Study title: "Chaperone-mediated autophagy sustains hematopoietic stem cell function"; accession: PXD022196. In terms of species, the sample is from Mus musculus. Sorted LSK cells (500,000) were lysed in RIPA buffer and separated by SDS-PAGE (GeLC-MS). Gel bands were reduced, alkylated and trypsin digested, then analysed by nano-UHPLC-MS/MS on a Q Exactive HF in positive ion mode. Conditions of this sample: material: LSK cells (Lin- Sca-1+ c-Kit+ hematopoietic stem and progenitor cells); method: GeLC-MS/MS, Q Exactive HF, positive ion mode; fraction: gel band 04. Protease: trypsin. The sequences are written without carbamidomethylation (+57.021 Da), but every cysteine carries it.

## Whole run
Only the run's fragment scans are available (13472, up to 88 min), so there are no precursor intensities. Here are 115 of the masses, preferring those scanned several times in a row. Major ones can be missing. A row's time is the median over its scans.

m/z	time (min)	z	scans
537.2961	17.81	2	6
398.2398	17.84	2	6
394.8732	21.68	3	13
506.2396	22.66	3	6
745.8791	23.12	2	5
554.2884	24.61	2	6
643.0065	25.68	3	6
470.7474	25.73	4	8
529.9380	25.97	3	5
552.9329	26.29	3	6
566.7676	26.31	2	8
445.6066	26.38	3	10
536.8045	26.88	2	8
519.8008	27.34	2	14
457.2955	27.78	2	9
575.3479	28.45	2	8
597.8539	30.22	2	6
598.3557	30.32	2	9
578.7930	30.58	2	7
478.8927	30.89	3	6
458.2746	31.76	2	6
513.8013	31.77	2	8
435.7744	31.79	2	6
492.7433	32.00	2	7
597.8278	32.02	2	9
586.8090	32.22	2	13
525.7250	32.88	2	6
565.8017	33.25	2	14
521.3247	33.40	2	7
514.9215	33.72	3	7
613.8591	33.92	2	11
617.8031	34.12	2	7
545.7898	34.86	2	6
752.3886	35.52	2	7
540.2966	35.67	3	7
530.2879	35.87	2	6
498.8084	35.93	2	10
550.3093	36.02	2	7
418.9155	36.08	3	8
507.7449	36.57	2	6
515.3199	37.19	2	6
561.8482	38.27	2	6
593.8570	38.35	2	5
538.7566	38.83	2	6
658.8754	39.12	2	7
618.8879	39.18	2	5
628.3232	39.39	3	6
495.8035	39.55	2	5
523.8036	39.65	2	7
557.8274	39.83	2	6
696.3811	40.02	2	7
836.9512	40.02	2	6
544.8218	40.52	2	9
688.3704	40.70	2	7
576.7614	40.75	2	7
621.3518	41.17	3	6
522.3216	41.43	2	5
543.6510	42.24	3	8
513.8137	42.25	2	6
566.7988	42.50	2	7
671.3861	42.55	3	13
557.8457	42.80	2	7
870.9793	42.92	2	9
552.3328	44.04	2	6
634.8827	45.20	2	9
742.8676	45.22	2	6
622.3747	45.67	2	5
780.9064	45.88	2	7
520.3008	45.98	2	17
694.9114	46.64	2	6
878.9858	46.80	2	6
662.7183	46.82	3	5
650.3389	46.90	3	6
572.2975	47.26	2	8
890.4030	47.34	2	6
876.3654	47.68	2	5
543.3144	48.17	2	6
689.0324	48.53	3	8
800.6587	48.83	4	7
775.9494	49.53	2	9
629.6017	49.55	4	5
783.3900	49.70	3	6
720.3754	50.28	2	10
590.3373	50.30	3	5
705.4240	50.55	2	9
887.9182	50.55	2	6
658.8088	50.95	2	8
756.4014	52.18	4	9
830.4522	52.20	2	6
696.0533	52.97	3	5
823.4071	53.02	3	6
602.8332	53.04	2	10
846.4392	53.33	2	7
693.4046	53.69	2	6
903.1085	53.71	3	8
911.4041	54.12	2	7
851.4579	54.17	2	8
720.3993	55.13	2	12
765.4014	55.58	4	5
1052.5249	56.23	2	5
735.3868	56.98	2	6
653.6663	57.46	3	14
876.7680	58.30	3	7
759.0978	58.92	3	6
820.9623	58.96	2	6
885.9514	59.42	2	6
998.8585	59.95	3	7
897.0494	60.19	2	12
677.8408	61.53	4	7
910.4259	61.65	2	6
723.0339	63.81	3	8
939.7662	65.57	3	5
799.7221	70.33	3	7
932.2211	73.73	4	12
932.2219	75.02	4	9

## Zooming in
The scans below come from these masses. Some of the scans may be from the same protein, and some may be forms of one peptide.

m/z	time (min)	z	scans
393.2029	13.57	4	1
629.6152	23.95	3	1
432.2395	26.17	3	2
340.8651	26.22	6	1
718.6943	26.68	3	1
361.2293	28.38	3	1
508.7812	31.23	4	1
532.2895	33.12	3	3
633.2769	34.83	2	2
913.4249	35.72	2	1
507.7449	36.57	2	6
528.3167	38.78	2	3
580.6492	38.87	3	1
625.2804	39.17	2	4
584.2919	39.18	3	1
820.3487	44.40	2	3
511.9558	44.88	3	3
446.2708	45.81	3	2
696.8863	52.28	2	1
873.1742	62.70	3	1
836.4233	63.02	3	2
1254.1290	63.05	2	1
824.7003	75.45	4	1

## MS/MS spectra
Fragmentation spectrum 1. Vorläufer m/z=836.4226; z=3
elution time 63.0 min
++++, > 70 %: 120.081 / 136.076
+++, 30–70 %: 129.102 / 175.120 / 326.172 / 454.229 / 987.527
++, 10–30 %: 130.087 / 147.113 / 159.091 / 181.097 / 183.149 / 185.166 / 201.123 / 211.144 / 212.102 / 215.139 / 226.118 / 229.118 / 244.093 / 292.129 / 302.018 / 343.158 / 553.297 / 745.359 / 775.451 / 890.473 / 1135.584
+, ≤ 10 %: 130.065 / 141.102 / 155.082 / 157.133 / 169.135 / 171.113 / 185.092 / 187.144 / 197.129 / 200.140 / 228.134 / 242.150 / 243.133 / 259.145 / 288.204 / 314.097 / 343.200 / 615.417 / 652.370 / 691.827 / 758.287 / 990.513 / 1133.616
Proposed peptide: YQPLDQVVVDDTFPDCTLLLR, probability 90%
Labelled peaks: imm(F) = 120.081, imm(Y) = 136.076, y1+ = 175.120, internal-PL-CO = 183.149, internal-TL-CO = 187.144, internal-TL-H2O = 197.129, internal-QV-CO = 200.140, internal-LD-CO = 201.123, internal-PL = 211.144, internal-TL = 215.139, internal-QP = 226.118, internal-QV = 228.134, internal-LD = 229.118, internal-DQ = 244.093, y2+ = 288.204, b2+ = 292.129, internal-PLD = 326.172, internal-QPLD = 454.229, internal-PLDQV = 553.297, y5+ = 615.417, internal-PLDQVV = 652.370, b6+ = 745.359, y6+ = 775.451, y7+ = 890.473, y8+ = 987.527

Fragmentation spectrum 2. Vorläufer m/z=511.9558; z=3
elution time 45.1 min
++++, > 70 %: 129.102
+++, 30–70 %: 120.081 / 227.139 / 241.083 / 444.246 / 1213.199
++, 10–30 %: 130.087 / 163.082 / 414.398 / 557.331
Proposed peptide: KLLYELSNPEISK, probability 60%
Labelled peaks: y1-H2O+ = 129.102, y1-NH3+ = 130.087, y8++ = 444.246

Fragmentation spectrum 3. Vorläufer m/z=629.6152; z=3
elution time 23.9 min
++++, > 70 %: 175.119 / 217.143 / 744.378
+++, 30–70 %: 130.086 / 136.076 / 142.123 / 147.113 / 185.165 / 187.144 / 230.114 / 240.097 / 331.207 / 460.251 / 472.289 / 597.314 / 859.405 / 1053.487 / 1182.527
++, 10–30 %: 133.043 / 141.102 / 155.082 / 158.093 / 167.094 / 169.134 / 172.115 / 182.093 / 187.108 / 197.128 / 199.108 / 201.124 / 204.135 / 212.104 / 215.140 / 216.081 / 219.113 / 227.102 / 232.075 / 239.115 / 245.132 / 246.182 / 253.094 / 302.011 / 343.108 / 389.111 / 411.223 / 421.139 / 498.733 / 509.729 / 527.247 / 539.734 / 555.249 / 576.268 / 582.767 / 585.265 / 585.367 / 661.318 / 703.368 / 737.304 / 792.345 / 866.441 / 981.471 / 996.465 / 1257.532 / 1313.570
Proposed peptide: ITQACMEGHDFHEGVR, probability 99%
Labelled peaks: imm(C(cam)) = 133.043, y1-NH3+ = 158.093, y1+ = 175.119, a2+ = 187.144, b2-H2O+ = 197.128, b2+ = 215.140, y3+ = 331.207, y4+ = 460.251, y8++ = 498.733, y9++ = 527.247, y10-H2O++ = 582.767, y5+ = 597.314, y12++ = 737.304, y6+ = 744.378, y7+ = 859.405, y8+ = 996.465, y9+ = 1053.487, y10+ = 1182.527, y11+ = 1313.570

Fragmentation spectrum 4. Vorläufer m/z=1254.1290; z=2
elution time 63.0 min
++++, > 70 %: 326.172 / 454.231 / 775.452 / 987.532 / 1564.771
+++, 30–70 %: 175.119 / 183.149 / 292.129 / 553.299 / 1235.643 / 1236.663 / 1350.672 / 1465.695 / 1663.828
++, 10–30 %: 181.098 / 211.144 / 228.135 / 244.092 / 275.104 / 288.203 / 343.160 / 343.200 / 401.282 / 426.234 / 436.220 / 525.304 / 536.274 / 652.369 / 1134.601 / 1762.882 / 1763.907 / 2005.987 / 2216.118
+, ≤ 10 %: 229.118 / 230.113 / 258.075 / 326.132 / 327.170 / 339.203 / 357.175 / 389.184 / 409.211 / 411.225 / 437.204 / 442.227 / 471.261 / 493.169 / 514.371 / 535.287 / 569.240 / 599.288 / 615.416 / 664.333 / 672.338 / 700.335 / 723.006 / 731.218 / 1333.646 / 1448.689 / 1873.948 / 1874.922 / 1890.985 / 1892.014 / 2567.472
Same neutral mass as scan 1, at another charge and at about the same time. Shared peaks include scan 1's b2+, y1+, y2+, y5+, y6+ and y8+.
Proposed peptide: YQPLDQVVVDDTFPDCTLLLR, probability 99%
Labelled peaks: y1+ = 175.119, internal-PL-CO = 183.149, internal-PL = 211.144, internal-QV = 228.135, internal-LD = 229.118, internal-DQ = 244.092, b2-NH3+ = 275.104, y2+ = 288.203, b2+ = 292.129, internal-PLD = 326.172, internal-QPL = 339.203, internal-DQV = 343.160, internal-LDQ = 357.175, b3+ = 389.184, y3+ = 401.282, internal-DQVV = 442.227, internal-QPLD = 454.231, y4+ = 514.371, internal-PLDQV = 553.299, b5-H2O+ = 599.288, y5+ = 615.416, internal-PLDQVV = 652.369, internal-PDCTLL = 700.335, y6+ = 775.452, y8+ = 987.532, y9+ = 1134.601, y10+ = 1235.643, y11-NH3+ = 1333.646, y11+ = 1350.672, y12-NH3+ = 1448.689, y12+ = 1465.695, y13+ = 1564.771, y14+ = 1663.828, y15+ = 1762.882, y16-NH3+ = 1873.948, y16+ = 1890.985, y17+ = 2005.987, y19+ = 2216.118

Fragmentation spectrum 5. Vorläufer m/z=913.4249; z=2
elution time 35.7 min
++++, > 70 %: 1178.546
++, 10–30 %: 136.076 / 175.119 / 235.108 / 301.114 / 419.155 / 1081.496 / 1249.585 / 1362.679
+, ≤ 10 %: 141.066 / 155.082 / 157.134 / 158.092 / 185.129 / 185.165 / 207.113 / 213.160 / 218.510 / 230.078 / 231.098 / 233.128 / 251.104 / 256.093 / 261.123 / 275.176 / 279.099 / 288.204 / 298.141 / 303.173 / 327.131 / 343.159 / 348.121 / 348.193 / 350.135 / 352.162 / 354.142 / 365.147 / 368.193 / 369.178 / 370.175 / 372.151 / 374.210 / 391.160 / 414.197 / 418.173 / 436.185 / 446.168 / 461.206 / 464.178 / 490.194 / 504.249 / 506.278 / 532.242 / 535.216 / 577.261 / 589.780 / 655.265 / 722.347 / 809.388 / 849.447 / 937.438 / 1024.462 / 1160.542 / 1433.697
Proposed peptide: GGDYALAPGSQSSEMSLR, probability 99%
Labelled peaks: imm(Y) = 136.076, internal-PG = 155.082, internal-AL-CO = 157.134, y1-NH3+ = 158.092, y1+ = 175.119, internal-AL = 185.129, internal-YA-CO = 207.113, b3+ = 230.078, internal-YA = 235.108, internal-DY-CO = 251.104, internal-DY = 279.099, y2+ = 288.204, internal-SEM = 348.121, internal-YAL = 348.193, internal-DYA = 350.135, internal-PGSQ = 370.175, a5+ = 436.185, b5-H2O+ = 446.168, internal-EMSL = 461.206, b5+ = 464.178, y4+ = 506.278, y10-H2O++ = 532.242, b6+ = 577.261, y11++ = 589.780, y6+ = 722.347, y7+ = 809.388, y8+ = 937.438, y9+ = 1024.462, y10+ = 1081.496, y11-H2O+ = 1160.542, y11+ = 1178.546, y12+ = 1249.585, y13+ = 1362.679, y14+ = 1433.697

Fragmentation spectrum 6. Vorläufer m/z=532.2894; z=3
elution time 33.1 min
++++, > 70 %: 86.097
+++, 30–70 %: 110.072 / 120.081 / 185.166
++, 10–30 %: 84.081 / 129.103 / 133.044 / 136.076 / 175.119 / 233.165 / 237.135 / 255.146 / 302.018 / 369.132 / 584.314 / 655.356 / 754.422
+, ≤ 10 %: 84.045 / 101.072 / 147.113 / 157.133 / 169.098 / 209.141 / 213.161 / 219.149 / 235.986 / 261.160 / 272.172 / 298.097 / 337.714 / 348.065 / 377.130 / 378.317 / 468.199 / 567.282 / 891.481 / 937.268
Proposed peptide: LVFLACHVAPTNPR, probability 99%
Labelled peaks: imm(L/I) = 86.097, imm(H) = 110.072, imm(F) = 120.081, imm(C(cam)) = 133.044, internal-AP = 169.098, y1+ = 175.119, a2+ = 185.166, internal-HV-CO = 209.141, b2+ = 213.161, internal-FL-CO = 233.165, internal-HV = 237.135, y2-NH3+ = 255.146, internal-FL = 261.160, y2+ = 272.172, internal-CH = 298.097, internal-ACH = 369.132, y5+ = 584.314, y6+ = 655.356, y7+ = 754.422, y8+ = 891.481

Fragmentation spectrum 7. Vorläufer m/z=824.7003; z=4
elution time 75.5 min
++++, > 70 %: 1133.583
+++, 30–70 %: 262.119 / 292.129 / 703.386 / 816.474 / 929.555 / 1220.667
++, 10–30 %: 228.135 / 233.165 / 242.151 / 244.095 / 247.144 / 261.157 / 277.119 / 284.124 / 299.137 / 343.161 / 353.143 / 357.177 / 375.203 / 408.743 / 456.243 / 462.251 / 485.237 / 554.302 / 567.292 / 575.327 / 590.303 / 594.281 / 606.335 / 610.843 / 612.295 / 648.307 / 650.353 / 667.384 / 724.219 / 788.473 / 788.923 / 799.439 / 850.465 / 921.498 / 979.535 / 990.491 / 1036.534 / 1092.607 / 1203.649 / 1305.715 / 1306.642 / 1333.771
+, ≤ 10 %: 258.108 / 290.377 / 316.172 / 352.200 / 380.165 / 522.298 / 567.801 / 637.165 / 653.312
Proposed peptide: LPINHQIIYQLQDVFNLLPDASLQEFVK, probability 99%
Labelled peaks: internal-IN = 228.135, internal-QI = 242.151, internal-QD = 244.095, internal-VF = 247.144, internal-QE = 258.108, internal-FN = 262.119, internal-EF = 277.119, internal-PDA = 284.124, internal-YQ = 292.129, internal-QDV = 343.161, b6++ = 352.200, internal-LQD = 357.177, internal-FNL = 375.203, internal-NHQ = 380.165, b7++ = 408.743, internal-LQDV = 456.243, internal-QLQD = 485.237, y4+ = 522.298, y10++ = 567.292, b5+ = 575.327, internal-PINHQ = 590.303, b10++ = 610.843, internal-PDASLQ = 612.295, y5+ = 650.353, b11++ = 667.384, b6+ = 703.386, a7+ = 788.473, b13++ = 788.923, b7-NH3+ = 799.439, b7+ = 816.474, y7+ = 850.465, y8+ = 921.498, b8+ = 929.555, y9+ = 1036.534, b9+ = 1092.607, y10+ = 1133.583, b10-NH3+ = 1203.649, b10+ = 1220.667, b11+ = 1333.771

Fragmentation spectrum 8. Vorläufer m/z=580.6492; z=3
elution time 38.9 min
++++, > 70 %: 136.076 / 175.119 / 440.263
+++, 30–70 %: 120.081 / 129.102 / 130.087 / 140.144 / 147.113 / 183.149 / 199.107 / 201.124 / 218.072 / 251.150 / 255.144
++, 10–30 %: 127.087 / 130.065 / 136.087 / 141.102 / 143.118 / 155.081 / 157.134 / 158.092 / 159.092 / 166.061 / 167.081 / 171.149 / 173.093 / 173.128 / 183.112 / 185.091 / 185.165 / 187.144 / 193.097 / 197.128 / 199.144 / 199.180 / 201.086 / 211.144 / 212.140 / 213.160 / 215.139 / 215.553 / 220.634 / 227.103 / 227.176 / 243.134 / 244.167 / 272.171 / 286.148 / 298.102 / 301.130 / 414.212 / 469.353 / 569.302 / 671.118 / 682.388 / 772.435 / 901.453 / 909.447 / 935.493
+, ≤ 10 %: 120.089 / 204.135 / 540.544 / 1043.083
Proposed peptide: IHYLDTTTLIEPAPR, probability 99%
Labelled peaks: imm(Y) = 136.076, y1-NH3+ = 158.092, y1+ = 175.119, y4++ = 220.634, b2+ = 251.150, y2-NH3+ = 255.144, y2+ = 272.171, b3+ = 414.212, y4+ = 440.263, y5+ = 569.302, y6+ = 682.388

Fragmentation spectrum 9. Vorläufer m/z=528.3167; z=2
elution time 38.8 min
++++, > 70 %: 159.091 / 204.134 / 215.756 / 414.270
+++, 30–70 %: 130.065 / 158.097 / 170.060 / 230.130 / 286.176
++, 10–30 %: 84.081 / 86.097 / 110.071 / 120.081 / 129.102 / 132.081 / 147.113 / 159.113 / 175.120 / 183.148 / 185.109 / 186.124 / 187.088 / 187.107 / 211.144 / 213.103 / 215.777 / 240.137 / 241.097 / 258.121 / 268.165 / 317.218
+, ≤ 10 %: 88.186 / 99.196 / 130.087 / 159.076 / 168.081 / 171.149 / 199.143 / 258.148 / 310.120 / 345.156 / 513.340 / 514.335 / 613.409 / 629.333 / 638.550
Proposed peptide: WASVVVPLGK, probability 99%
Labelled peaks: imm(K-NH3) = 84.081, imm(L/I) = 86.097, y1-H2O+ = 129.102, y1-NH3+ = 130.087, y1+ = 147.113, imm(W) = 159.091, y2-H2O+ = 186.124, y2-NH3+ = 187.107, y2+ = 204.134, a2+ = 230.130, b2+ = 258.121, internal-PLG = 268.165, internal-SVV = 286.176, y3+ = 317.218, b3+ = 345.156, y4+ = 414.270, y5+ = 513.340

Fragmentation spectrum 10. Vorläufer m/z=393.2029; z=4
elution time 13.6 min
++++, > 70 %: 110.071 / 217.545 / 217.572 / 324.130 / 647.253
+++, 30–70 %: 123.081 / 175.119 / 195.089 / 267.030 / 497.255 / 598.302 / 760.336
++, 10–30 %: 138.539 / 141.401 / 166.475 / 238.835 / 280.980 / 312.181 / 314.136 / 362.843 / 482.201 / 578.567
Proposed peptide: HGHEGEIVITGQHR, probability 99%
Labelled peaks: imm(H) = 110.071, y1+ = 175.119, b2+ = 195.089, y2+ = 312.181, b3-H2O+ = 314.136, b6++ = 324.130, y4+ = 497.255, y5+ = 598.302, b6+ = 647.253, b7+ = 760.336

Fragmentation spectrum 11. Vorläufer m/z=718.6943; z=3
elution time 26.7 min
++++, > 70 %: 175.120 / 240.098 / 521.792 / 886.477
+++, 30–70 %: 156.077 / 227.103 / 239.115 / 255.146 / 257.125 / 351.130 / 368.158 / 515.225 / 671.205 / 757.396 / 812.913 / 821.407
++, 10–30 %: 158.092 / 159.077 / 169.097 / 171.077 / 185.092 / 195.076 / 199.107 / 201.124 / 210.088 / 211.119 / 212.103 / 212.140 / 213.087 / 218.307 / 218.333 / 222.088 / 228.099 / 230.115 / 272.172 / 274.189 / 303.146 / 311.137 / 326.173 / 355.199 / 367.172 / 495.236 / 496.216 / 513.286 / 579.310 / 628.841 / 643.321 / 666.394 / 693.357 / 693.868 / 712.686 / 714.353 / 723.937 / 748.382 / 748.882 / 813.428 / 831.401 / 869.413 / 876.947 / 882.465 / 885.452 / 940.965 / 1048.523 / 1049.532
Proposed peptide: QQQQQQEVDRPGPLSYPR, probability 99%
Labelled peaks: y1-NH3+ = 158.092, y1+ = 175.120, internal-LS = 201.124, b2-H2O+ = 239.115, b2-NH3+ = 240.098, y2-NH3+ = 255.146, b2+ = 257.125, y2+ = 272.172, internal-GPLS = 355.199, b3-H2O+ = 367.172, b3-NH3+ = 368.158, b4-H2O+ = 495.236, b4-NH3+ = 496.216, y9-NH3++ = 513.286, y9++ = 521.792, y10++ = 579.310, y11++ = 628.841, y12++ = 693.357, p-H2O+++ = 712.686, y13-H2O++ = 748.382, y13-NH3++ = 748.882, y13++ = 757.396, y14-NH3++ = 812.913, y14++ = 821.407, y15-NH3++ = 876.947, y15++ = 885.452, y8+ = 886.477, y16-NH3++ = 940.965

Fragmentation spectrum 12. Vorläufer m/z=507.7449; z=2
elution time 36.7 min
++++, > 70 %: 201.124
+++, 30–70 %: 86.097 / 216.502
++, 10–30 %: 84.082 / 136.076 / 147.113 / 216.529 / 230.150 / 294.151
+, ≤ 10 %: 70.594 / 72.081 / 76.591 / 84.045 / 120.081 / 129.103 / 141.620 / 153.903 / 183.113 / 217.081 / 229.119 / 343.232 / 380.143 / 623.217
Proposed peptide: not identified

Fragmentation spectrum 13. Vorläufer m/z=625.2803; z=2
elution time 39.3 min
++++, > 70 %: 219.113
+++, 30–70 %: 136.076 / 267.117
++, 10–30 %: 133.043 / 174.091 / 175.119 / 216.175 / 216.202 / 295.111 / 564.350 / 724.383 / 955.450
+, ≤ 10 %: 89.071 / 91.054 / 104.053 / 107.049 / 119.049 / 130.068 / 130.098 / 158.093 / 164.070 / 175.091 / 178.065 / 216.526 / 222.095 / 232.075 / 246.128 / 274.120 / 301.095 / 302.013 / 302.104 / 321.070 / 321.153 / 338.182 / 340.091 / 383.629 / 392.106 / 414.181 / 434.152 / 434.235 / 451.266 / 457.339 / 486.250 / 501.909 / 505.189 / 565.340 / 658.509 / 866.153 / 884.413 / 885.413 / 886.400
Proposed peptide: YMACCLLYR, probability 99%
Labelled peaks: imm(M) = 104.053, imm(C(cam)) = 133.043, imm(Y) = 136.076, y1-NH3+ = 158.093, y1+ = 175.119, internal-AC = 232.075, internal-CL-CO = 246.128, a2+ = 267.117, internal-CL = 274.120, b2+ = 295.111, internal-CC = 321.070, y2-NH3+ = 321.153, y2+ = 338.182, internal-ACC = 392.106, internal-CCL = 434.152, y3-NH3+ = 434.235, y3+ = 451.266, internal-ACCL = 505.189, y4+ = 564.350, y5+ = 724.383, y6+ = 884.413, y7+ = 955.450

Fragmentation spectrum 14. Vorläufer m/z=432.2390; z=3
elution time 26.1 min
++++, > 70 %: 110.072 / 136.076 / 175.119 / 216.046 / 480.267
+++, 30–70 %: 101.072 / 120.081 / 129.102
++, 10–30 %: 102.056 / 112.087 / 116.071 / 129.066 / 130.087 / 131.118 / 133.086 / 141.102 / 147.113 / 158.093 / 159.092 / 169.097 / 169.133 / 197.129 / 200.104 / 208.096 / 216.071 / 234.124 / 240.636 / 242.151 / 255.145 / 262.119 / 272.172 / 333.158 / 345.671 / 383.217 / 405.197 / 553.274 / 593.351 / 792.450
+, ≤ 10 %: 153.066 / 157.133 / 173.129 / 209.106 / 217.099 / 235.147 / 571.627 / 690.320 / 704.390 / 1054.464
Proposed peptide: LQNFAQLPAHR, probability 99%
Labelled peaks: imm(Q) = 101.072, imm(H) = 110.072, imm(R-NH3) = 112.087, imm(F) = 120.081, y1-NH3+ = 158.093, y1+ = 175.119, y4++ = 240.636, b2+ = 242.151, internal-NFA = 333.158, y3+ = 383.217, y4+ = 480.267, y5+ = 593.351, y6-NH3+ = 704.390, y7+ = 792.450

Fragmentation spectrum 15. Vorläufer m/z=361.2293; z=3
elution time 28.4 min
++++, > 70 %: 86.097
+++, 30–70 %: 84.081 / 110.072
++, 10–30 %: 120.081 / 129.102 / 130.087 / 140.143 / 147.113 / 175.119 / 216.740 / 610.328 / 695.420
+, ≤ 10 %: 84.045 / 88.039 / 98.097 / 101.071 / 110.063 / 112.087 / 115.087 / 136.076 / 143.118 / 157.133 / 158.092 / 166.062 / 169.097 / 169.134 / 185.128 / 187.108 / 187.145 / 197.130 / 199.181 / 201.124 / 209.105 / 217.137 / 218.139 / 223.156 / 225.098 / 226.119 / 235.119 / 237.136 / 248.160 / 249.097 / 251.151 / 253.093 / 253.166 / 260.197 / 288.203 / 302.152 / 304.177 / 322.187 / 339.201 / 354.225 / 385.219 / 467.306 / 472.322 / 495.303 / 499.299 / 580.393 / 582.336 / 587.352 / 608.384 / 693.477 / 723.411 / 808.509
Proposed peptide: (pyro)-QRKVLDIVK, probability 90%
Labelled peaks: a1+ = 84.045, imm(K-NH3) = 84.081, imm(L/I) = 86.097, imm(D) = 88.039, imm(Q) = 101.071, imm(R-NH3) = 112.087, y1-H2O+ = 129.102, y1-NH3+ = 130.087, y1+ = 147.113, b4++ = 248.160, a4+ = 467.306, b4+ = 495.303, a5+ = 580.393, b5+ = 608.384, a6+ = 695.420, b6+ = 723.411

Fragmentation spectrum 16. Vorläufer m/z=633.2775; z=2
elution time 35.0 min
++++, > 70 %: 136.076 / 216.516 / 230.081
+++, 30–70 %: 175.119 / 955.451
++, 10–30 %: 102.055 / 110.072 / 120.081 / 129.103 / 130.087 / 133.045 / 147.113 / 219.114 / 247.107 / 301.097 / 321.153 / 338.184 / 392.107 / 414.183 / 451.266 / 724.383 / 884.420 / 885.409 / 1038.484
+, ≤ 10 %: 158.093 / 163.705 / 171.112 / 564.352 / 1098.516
Relative to scan 13, the neutral mass is about 15.99 Da heavier. Recurring here: that scan's y1+, y2+, y3+, y4+, y5+, y6+ and y7+.
Proposed peptide: YM(ox)ACCLLYR, probability 99%
Labelled peaks: imm(C(cam)) = 133.045, imm(Y) = 136.076, y1-NH3+ = 158.093, y1+ = 175.119, b2-CH4SO+ = 247.107, y2-NH3+ = 321.153, y2+ = 338.184, internal-ACC = 392.107, y3+ = 451.266, y4+ = 564.352, y5+ = 724.383, y6+ = 884.420, y7+ = 955.451, y8-CH4SO+ = 1038.484

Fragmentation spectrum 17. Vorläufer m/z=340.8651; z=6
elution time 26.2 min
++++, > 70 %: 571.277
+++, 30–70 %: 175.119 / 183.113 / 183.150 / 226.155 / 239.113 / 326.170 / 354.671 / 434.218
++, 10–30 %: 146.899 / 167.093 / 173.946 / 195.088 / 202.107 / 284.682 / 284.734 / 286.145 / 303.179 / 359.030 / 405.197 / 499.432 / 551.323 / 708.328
Proposed peptide: LKPKPIDVQVITHHMQR, probability 90%
Labelled peaks: y1+ = 175.119, internal-KP = 226.155, internal-TH = 239.113, y4++ = 286.145, y2+ = 303.179, internal-PID = 326.170, y5++ = 354.671, y6++ = 405.197, y3+ = 434.218, internal-PKPID = 551.323, y4+ = 571.277, y5+ = 708.328

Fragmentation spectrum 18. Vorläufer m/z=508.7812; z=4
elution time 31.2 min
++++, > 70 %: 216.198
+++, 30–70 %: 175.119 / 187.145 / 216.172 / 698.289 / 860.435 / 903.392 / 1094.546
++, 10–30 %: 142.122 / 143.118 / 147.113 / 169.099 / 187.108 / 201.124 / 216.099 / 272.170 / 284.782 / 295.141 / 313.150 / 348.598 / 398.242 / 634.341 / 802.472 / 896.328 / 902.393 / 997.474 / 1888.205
Proposed peptide: LTGKPSQILPHPELCSVR, probability 90%
Labelled peaks: y1+ = 175.119, a2+ = 187.145, internal-PSQ-H2O = 295.141, internal-PSQ = 313.150, y5+ = 634.341, y7+ = 860.435, y9+ = 1094.546

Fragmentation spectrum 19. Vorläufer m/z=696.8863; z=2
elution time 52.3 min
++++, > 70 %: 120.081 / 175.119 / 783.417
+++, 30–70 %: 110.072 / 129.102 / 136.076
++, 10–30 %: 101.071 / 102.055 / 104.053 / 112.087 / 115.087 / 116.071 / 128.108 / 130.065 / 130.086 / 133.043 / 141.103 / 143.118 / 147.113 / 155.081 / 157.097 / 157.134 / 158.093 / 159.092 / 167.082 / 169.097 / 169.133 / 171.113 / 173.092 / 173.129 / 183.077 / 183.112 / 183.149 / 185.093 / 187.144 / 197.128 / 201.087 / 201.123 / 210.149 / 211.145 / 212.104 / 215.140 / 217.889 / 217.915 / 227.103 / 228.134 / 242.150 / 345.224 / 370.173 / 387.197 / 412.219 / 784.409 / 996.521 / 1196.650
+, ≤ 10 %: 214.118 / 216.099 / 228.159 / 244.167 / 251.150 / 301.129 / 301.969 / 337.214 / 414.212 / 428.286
Proposed peptide: VPSLNVPWLPDR, probability 90%
Labelled peaks: imm(R-NH3) = 112.087, y1-NH3+ = 158.093, imm(W) = 159.092, a2+ = 169.133, y1+ = 175.119, b2+ = 197.128, y3-NH3+ = 370.173, y3+ = 387.197, internal-PSLN = 412.219, y6+ = 783.417, y8+ = 996.521, y10+ = 1196.650

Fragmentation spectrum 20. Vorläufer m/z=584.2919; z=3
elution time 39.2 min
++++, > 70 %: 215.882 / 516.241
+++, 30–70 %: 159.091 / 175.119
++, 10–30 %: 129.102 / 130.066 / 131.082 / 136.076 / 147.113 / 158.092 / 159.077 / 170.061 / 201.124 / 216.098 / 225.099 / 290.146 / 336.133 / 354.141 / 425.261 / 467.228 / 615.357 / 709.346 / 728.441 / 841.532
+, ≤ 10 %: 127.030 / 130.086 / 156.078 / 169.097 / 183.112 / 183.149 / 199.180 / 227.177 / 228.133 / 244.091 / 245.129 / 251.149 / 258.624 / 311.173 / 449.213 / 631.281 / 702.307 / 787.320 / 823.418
Proposed peptide: ESHLIELNIADPEDR, probability 99%
Labelled peaks: y1-NH3+ = 158.092, y1+ = 175.119, y4++ = 258.624, y2+ = 290.146, b3-H2O+ = 336.133, b3+ = 354.141, b4-H2O+ = 449.213, b4+ = 467.228, y4+ = 516.241, y6+ = 702.307, b6+ = 709.346

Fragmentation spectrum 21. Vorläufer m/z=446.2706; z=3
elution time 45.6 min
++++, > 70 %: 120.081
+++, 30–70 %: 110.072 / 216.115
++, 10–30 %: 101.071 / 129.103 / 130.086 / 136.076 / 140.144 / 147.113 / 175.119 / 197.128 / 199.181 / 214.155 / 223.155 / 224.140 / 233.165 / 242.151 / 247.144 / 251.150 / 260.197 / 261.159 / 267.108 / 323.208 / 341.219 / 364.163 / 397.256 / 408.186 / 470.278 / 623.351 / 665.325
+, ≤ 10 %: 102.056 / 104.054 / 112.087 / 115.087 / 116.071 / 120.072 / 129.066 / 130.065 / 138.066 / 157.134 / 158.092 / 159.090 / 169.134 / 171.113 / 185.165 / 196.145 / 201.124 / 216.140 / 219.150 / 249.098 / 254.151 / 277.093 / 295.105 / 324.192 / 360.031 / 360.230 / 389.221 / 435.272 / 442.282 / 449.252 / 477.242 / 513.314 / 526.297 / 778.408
Proposed peptide: QLVFLLPEHLK, probability 99%
Labelled peaks: a1+ = 101.071, imm(E) = 102.056, imm(H) = 110.072, imm(F) = 120.081, y1-H2O+ = 129.103, y1-NH3+ = 130.086, y1+ = 147.113, a2+ = 214.155, internal-VF-CO = 219.150, internal-HL-CO = 223.155, b2-H2O+ = 224.140, internal-FL-CO = 233.165, b2+ = 242.151, internal-VF = 247.144, internal-EH-H2O = 249.098, internal-HL = 251.150, y2+ = 260.197, internal-FL = 261.159, internal-EH = 267.108, b3-H2O+ = 323.208, b3-NH3+ = 324.192, b3+ = 341.219, internal-LVF = 360.230, internal-PEH = 364.163, y3+ = 397.256, b4-H2O+ = 470.278, internal-LPEH = 477.242, y4+ = 526.297, y5+ = 623.351

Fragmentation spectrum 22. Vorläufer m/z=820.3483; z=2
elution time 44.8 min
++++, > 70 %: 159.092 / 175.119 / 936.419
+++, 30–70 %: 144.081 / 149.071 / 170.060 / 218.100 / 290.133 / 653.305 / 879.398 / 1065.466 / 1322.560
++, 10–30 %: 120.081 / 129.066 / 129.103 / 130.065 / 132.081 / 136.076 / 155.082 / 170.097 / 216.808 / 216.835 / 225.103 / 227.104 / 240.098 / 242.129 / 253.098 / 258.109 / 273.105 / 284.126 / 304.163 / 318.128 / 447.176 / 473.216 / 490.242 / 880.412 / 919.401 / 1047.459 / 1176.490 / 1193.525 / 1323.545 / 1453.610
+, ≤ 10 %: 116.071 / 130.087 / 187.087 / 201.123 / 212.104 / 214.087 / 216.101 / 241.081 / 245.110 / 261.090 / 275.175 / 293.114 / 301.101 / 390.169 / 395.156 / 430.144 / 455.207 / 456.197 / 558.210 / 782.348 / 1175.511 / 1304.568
Proposed peptide: WMEQEGPEYWER, probability 99%
Labelled peaks: imm(Y) = 136.076, internal-GP = 155.082, imm(W) = 159.092, y1+ = 175.119, internal-PE = 227.104, internal-EQ-H2O = 240.098, internal-EQ = 258.109, internal-ME = 261.090, internal-EGP = 284.126, a2+ = 290.133, internal-EY = 293.114, y2+ = 304.163, b2+ = 318.128, internal-PEY = 390.169, y3-NH3+ = 473.216, y3+ = 490.242, y4+ = 653.305, y5+ = 782.348, y6+ = 879.398, y7-NH3+ = 919.401, y7+ = 936.419, y8-H2O+ = 1047.459, y8+ = 1065.466, y9-H2O+ = 1175.511, y9-NH3+ = 1176.490, y9+ = 1193.525, y10-H2O+ = 1304.568, y10+ = 1322.560, y11+ = 1453.610

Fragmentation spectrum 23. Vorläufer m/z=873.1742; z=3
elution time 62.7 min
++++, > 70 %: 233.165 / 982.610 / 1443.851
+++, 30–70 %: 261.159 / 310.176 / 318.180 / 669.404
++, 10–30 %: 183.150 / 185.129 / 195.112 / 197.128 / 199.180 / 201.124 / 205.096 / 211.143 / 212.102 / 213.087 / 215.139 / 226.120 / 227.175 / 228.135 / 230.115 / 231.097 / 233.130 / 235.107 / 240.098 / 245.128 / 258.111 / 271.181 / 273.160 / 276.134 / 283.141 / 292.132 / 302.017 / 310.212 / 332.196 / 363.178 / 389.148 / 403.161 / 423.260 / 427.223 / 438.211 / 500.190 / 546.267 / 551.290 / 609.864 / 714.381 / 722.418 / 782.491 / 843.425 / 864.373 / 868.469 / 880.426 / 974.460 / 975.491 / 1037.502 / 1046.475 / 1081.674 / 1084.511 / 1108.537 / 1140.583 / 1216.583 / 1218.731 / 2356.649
Proposed peptide: GFILTVTELTVPQHVSLLPGQVIR, probability 90%
Labelled peaks: b2+ = 205.096, y2-NH3+ = 271.181, internal-PGQ = 283.141, b3+ = 318.180, internal-PQH = 363.178, y11++ = 609.864, y6+ = 669.404, y13++ = 722.418, y7+ = 782.491, y9+ = 982.610, y10+ = 1081.674, y11+ = 1218.731, y13+ = 1443.851

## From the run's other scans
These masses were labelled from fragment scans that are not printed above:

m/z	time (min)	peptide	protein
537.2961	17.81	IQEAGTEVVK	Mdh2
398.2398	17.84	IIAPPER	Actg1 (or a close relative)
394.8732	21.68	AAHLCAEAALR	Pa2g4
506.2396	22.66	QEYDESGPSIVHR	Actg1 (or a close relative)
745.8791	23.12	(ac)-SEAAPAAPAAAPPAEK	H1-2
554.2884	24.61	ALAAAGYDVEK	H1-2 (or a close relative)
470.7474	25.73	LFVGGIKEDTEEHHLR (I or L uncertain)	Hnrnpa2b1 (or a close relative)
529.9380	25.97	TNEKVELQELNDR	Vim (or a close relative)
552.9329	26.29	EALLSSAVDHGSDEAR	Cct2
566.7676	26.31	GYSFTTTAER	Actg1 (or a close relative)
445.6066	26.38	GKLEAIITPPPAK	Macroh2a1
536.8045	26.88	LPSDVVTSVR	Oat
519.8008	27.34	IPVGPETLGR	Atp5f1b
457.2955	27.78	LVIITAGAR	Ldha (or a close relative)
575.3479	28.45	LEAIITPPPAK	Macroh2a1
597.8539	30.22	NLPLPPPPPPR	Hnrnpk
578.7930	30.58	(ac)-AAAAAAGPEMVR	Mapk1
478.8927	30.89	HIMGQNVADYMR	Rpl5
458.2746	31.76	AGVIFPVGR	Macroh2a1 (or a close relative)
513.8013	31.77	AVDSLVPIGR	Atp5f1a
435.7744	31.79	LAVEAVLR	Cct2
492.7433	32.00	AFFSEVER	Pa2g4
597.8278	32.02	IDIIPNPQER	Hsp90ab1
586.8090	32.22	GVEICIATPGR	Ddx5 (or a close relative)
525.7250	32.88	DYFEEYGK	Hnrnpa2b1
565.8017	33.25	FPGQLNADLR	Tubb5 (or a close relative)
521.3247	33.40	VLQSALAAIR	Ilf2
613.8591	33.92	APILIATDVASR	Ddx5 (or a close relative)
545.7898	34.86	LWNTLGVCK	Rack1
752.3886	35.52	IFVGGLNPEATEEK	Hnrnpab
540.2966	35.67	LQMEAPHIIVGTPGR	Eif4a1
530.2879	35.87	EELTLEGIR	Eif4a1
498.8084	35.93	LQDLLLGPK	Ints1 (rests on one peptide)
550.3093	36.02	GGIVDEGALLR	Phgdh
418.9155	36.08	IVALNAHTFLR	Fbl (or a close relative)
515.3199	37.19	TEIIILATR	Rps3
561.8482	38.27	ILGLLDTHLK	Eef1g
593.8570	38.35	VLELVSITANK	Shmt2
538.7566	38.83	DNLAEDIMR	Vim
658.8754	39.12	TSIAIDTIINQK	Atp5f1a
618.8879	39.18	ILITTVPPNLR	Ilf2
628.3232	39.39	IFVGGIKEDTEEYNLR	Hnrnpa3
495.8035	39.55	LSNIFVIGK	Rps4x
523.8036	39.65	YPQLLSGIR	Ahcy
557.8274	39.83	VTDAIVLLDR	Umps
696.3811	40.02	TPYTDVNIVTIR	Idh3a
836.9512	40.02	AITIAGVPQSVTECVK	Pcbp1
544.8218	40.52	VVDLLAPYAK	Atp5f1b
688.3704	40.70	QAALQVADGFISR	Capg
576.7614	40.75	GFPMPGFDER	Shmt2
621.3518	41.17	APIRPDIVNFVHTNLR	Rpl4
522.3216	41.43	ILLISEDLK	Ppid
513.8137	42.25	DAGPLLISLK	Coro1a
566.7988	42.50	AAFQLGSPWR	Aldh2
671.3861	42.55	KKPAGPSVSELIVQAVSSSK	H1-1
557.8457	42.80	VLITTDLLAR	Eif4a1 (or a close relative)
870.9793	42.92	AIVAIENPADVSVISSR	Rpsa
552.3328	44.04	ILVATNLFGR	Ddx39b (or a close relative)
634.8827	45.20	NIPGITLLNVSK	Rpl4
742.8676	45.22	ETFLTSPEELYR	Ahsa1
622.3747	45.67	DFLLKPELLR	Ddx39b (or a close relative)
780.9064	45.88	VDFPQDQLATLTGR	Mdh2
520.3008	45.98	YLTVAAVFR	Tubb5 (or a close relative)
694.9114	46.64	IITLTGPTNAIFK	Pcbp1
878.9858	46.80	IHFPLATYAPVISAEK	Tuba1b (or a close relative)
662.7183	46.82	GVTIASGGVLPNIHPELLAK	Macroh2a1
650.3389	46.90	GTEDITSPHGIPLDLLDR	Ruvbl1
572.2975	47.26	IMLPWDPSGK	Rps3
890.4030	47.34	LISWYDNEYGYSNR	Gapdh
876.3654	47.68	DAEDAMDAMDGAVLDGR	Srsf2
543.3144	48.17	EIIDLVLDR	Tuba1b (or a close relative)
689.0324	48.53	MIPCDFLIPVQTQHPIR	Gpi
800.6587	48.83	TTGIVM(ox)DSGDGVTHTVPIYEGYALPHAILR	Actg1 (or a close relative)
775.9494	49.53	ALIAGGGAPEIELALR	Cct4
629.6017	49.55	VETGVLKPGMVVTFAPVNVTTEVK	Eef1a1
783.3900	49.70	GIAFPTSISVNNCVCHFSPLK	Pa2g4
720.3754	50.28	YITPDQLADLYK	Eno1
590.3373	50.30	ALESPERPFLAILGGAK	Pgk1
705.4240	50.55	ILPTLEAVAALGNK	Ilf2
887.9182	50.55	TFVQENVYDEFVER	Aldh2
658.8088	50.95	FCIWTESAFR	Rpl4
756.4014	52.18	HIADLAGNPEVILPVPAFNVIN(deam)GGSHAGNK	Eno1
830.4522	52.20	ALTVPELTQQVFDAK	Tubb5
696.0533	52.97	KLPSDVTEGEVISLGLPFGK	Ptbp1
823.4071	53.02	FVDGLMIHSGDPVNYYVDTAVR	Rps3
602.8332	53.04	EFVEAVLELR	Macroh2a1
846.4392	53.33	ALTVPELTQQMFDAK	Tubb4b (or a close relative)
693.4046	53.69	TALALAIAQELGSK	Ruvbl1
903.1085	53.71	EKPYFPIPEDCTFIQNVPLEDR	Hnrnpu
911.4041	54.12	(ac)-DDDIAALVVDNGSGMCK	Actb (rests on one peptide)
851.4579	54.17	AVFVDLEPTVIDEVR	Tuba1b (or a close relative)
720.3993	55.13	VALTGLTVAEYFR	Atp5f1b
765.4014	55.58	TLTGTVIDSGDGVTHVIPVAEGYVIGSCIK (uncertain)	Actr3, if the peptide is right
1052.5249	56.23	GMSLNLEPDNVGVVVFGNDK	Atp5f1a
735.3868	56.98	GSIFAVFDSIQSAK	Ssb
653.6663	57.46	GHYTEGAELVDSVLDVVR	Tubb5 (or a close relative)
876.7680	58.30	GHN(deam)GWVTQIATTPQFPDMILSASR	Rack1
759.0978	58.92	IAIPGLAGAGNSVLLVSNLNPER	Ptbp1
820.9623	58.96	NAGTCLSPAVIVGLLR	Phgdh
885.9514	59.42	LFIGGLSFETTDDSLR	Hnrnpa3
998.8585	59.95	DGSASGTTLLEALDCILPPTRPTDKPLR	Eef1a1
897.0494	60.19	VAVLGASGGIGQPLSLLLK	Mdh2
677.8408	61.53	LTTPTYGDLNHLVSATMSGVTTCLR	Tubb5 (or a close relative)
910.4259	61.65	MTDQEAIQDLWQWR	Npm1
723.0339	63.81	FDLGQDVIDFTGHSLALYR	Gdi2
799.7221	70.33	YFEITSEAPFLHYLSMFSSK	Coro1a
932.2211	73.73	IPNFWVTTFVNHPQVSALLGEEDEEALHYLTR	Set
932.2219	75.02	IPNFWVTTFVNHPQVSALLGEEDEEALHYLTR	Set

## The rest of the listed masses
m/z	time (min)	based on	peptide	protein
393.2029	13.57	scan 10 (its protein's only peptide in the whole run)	HGHEGEIVITGQHR	Ascc1 (rests on one peptide)
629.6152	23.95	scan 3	ITQACMEGHDFHEGVR	Hibch
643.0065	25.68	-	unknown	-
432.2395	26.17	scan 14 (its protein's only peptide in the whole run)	LQNFAQLPAHR	Casp2 (rests on one peptide)
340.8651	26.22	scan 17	LKPKPIDVQVITHHMQR	Actr3
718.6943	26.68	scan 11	QQQQQQEVDRPGPLSYPR	Atxn3
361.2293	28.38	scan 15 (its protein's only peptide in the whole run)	(pyro)-QRKVLDIVK	Ttll7 (rests on one peptide)
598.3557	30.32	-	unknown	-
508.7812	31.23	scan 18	LTGKPSQILPHPELCSVR	Smyd5
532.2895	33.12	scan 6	LVFLACHVAPTNPR	Mcm6
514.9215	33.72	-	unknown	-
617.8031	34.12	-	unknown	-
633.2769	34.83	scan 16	YM(ox)ACCLLYR	Tuba1b (or a close relative)
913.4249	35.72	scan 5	GGDYALAPGSQSSEMSLR	H2-D1 (or a close relative)
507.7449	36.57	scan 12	unknown	-
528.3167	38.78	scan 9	WASVVVPLGK	H2-D1 (or a close relative)
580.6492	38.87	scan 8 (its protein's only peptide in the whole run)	IHYLDTTTLIEPAPR	Crkl (rests on one peptide)
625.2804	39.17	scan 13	YMACCLLYR	Tuba1b (or a close relative)
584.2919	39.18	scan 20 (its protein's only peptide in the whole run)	ESHLIELNIADPEDR	Samsn1 (rests on one peptide)
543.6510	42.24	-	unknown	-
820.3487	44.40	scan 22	WMEQEGPEYWER	H2-D1 (or a close relative)
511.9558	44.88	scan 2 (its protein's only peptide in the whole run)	KLLYELSNPEISK (uncertain)	Dmxl1, if the peptide is right (rests on one peptide)
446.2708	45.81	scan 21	QLVFLLPEHLK	Rnaseh2b
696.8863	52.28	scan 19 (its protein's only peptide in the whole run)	VPSLNVPWLPDR	Rpp38 (rests on one peptide)
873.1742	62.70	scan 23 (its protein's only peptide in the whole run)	GFILTVTELTVPQHVSLLPGQVIR	Stap1 (rests on one peptide)
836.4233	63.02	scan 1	YQPLDQVVVDDTFPDCTLLLR	Rnaseh2b
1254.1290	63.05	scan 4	YQPLDQVVVDDTFPDCTLLLR	Rnaseh2b
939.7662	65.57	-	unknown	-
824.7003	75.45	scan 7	LPINHQIIYQLQDVFNLLPDASLQEFVK	Psmd7

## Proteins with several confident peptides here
- Scans 1, 4 and 21: 2 peptides of Ribonuclease H2 subunit B (Rnaseh2b, Q80ZV0). These scans cover residues 14-24 and 110-130 of its 308 residues.
- Scans 5, 9 and 22: 3 peptides of H-2 class I histocompatibility antigen, D-B alpha chain (H2-D1, P01899). These scans cover residues 75-86, 268-277 and 341-358 of its 362 residues. Each could also come from a close relative.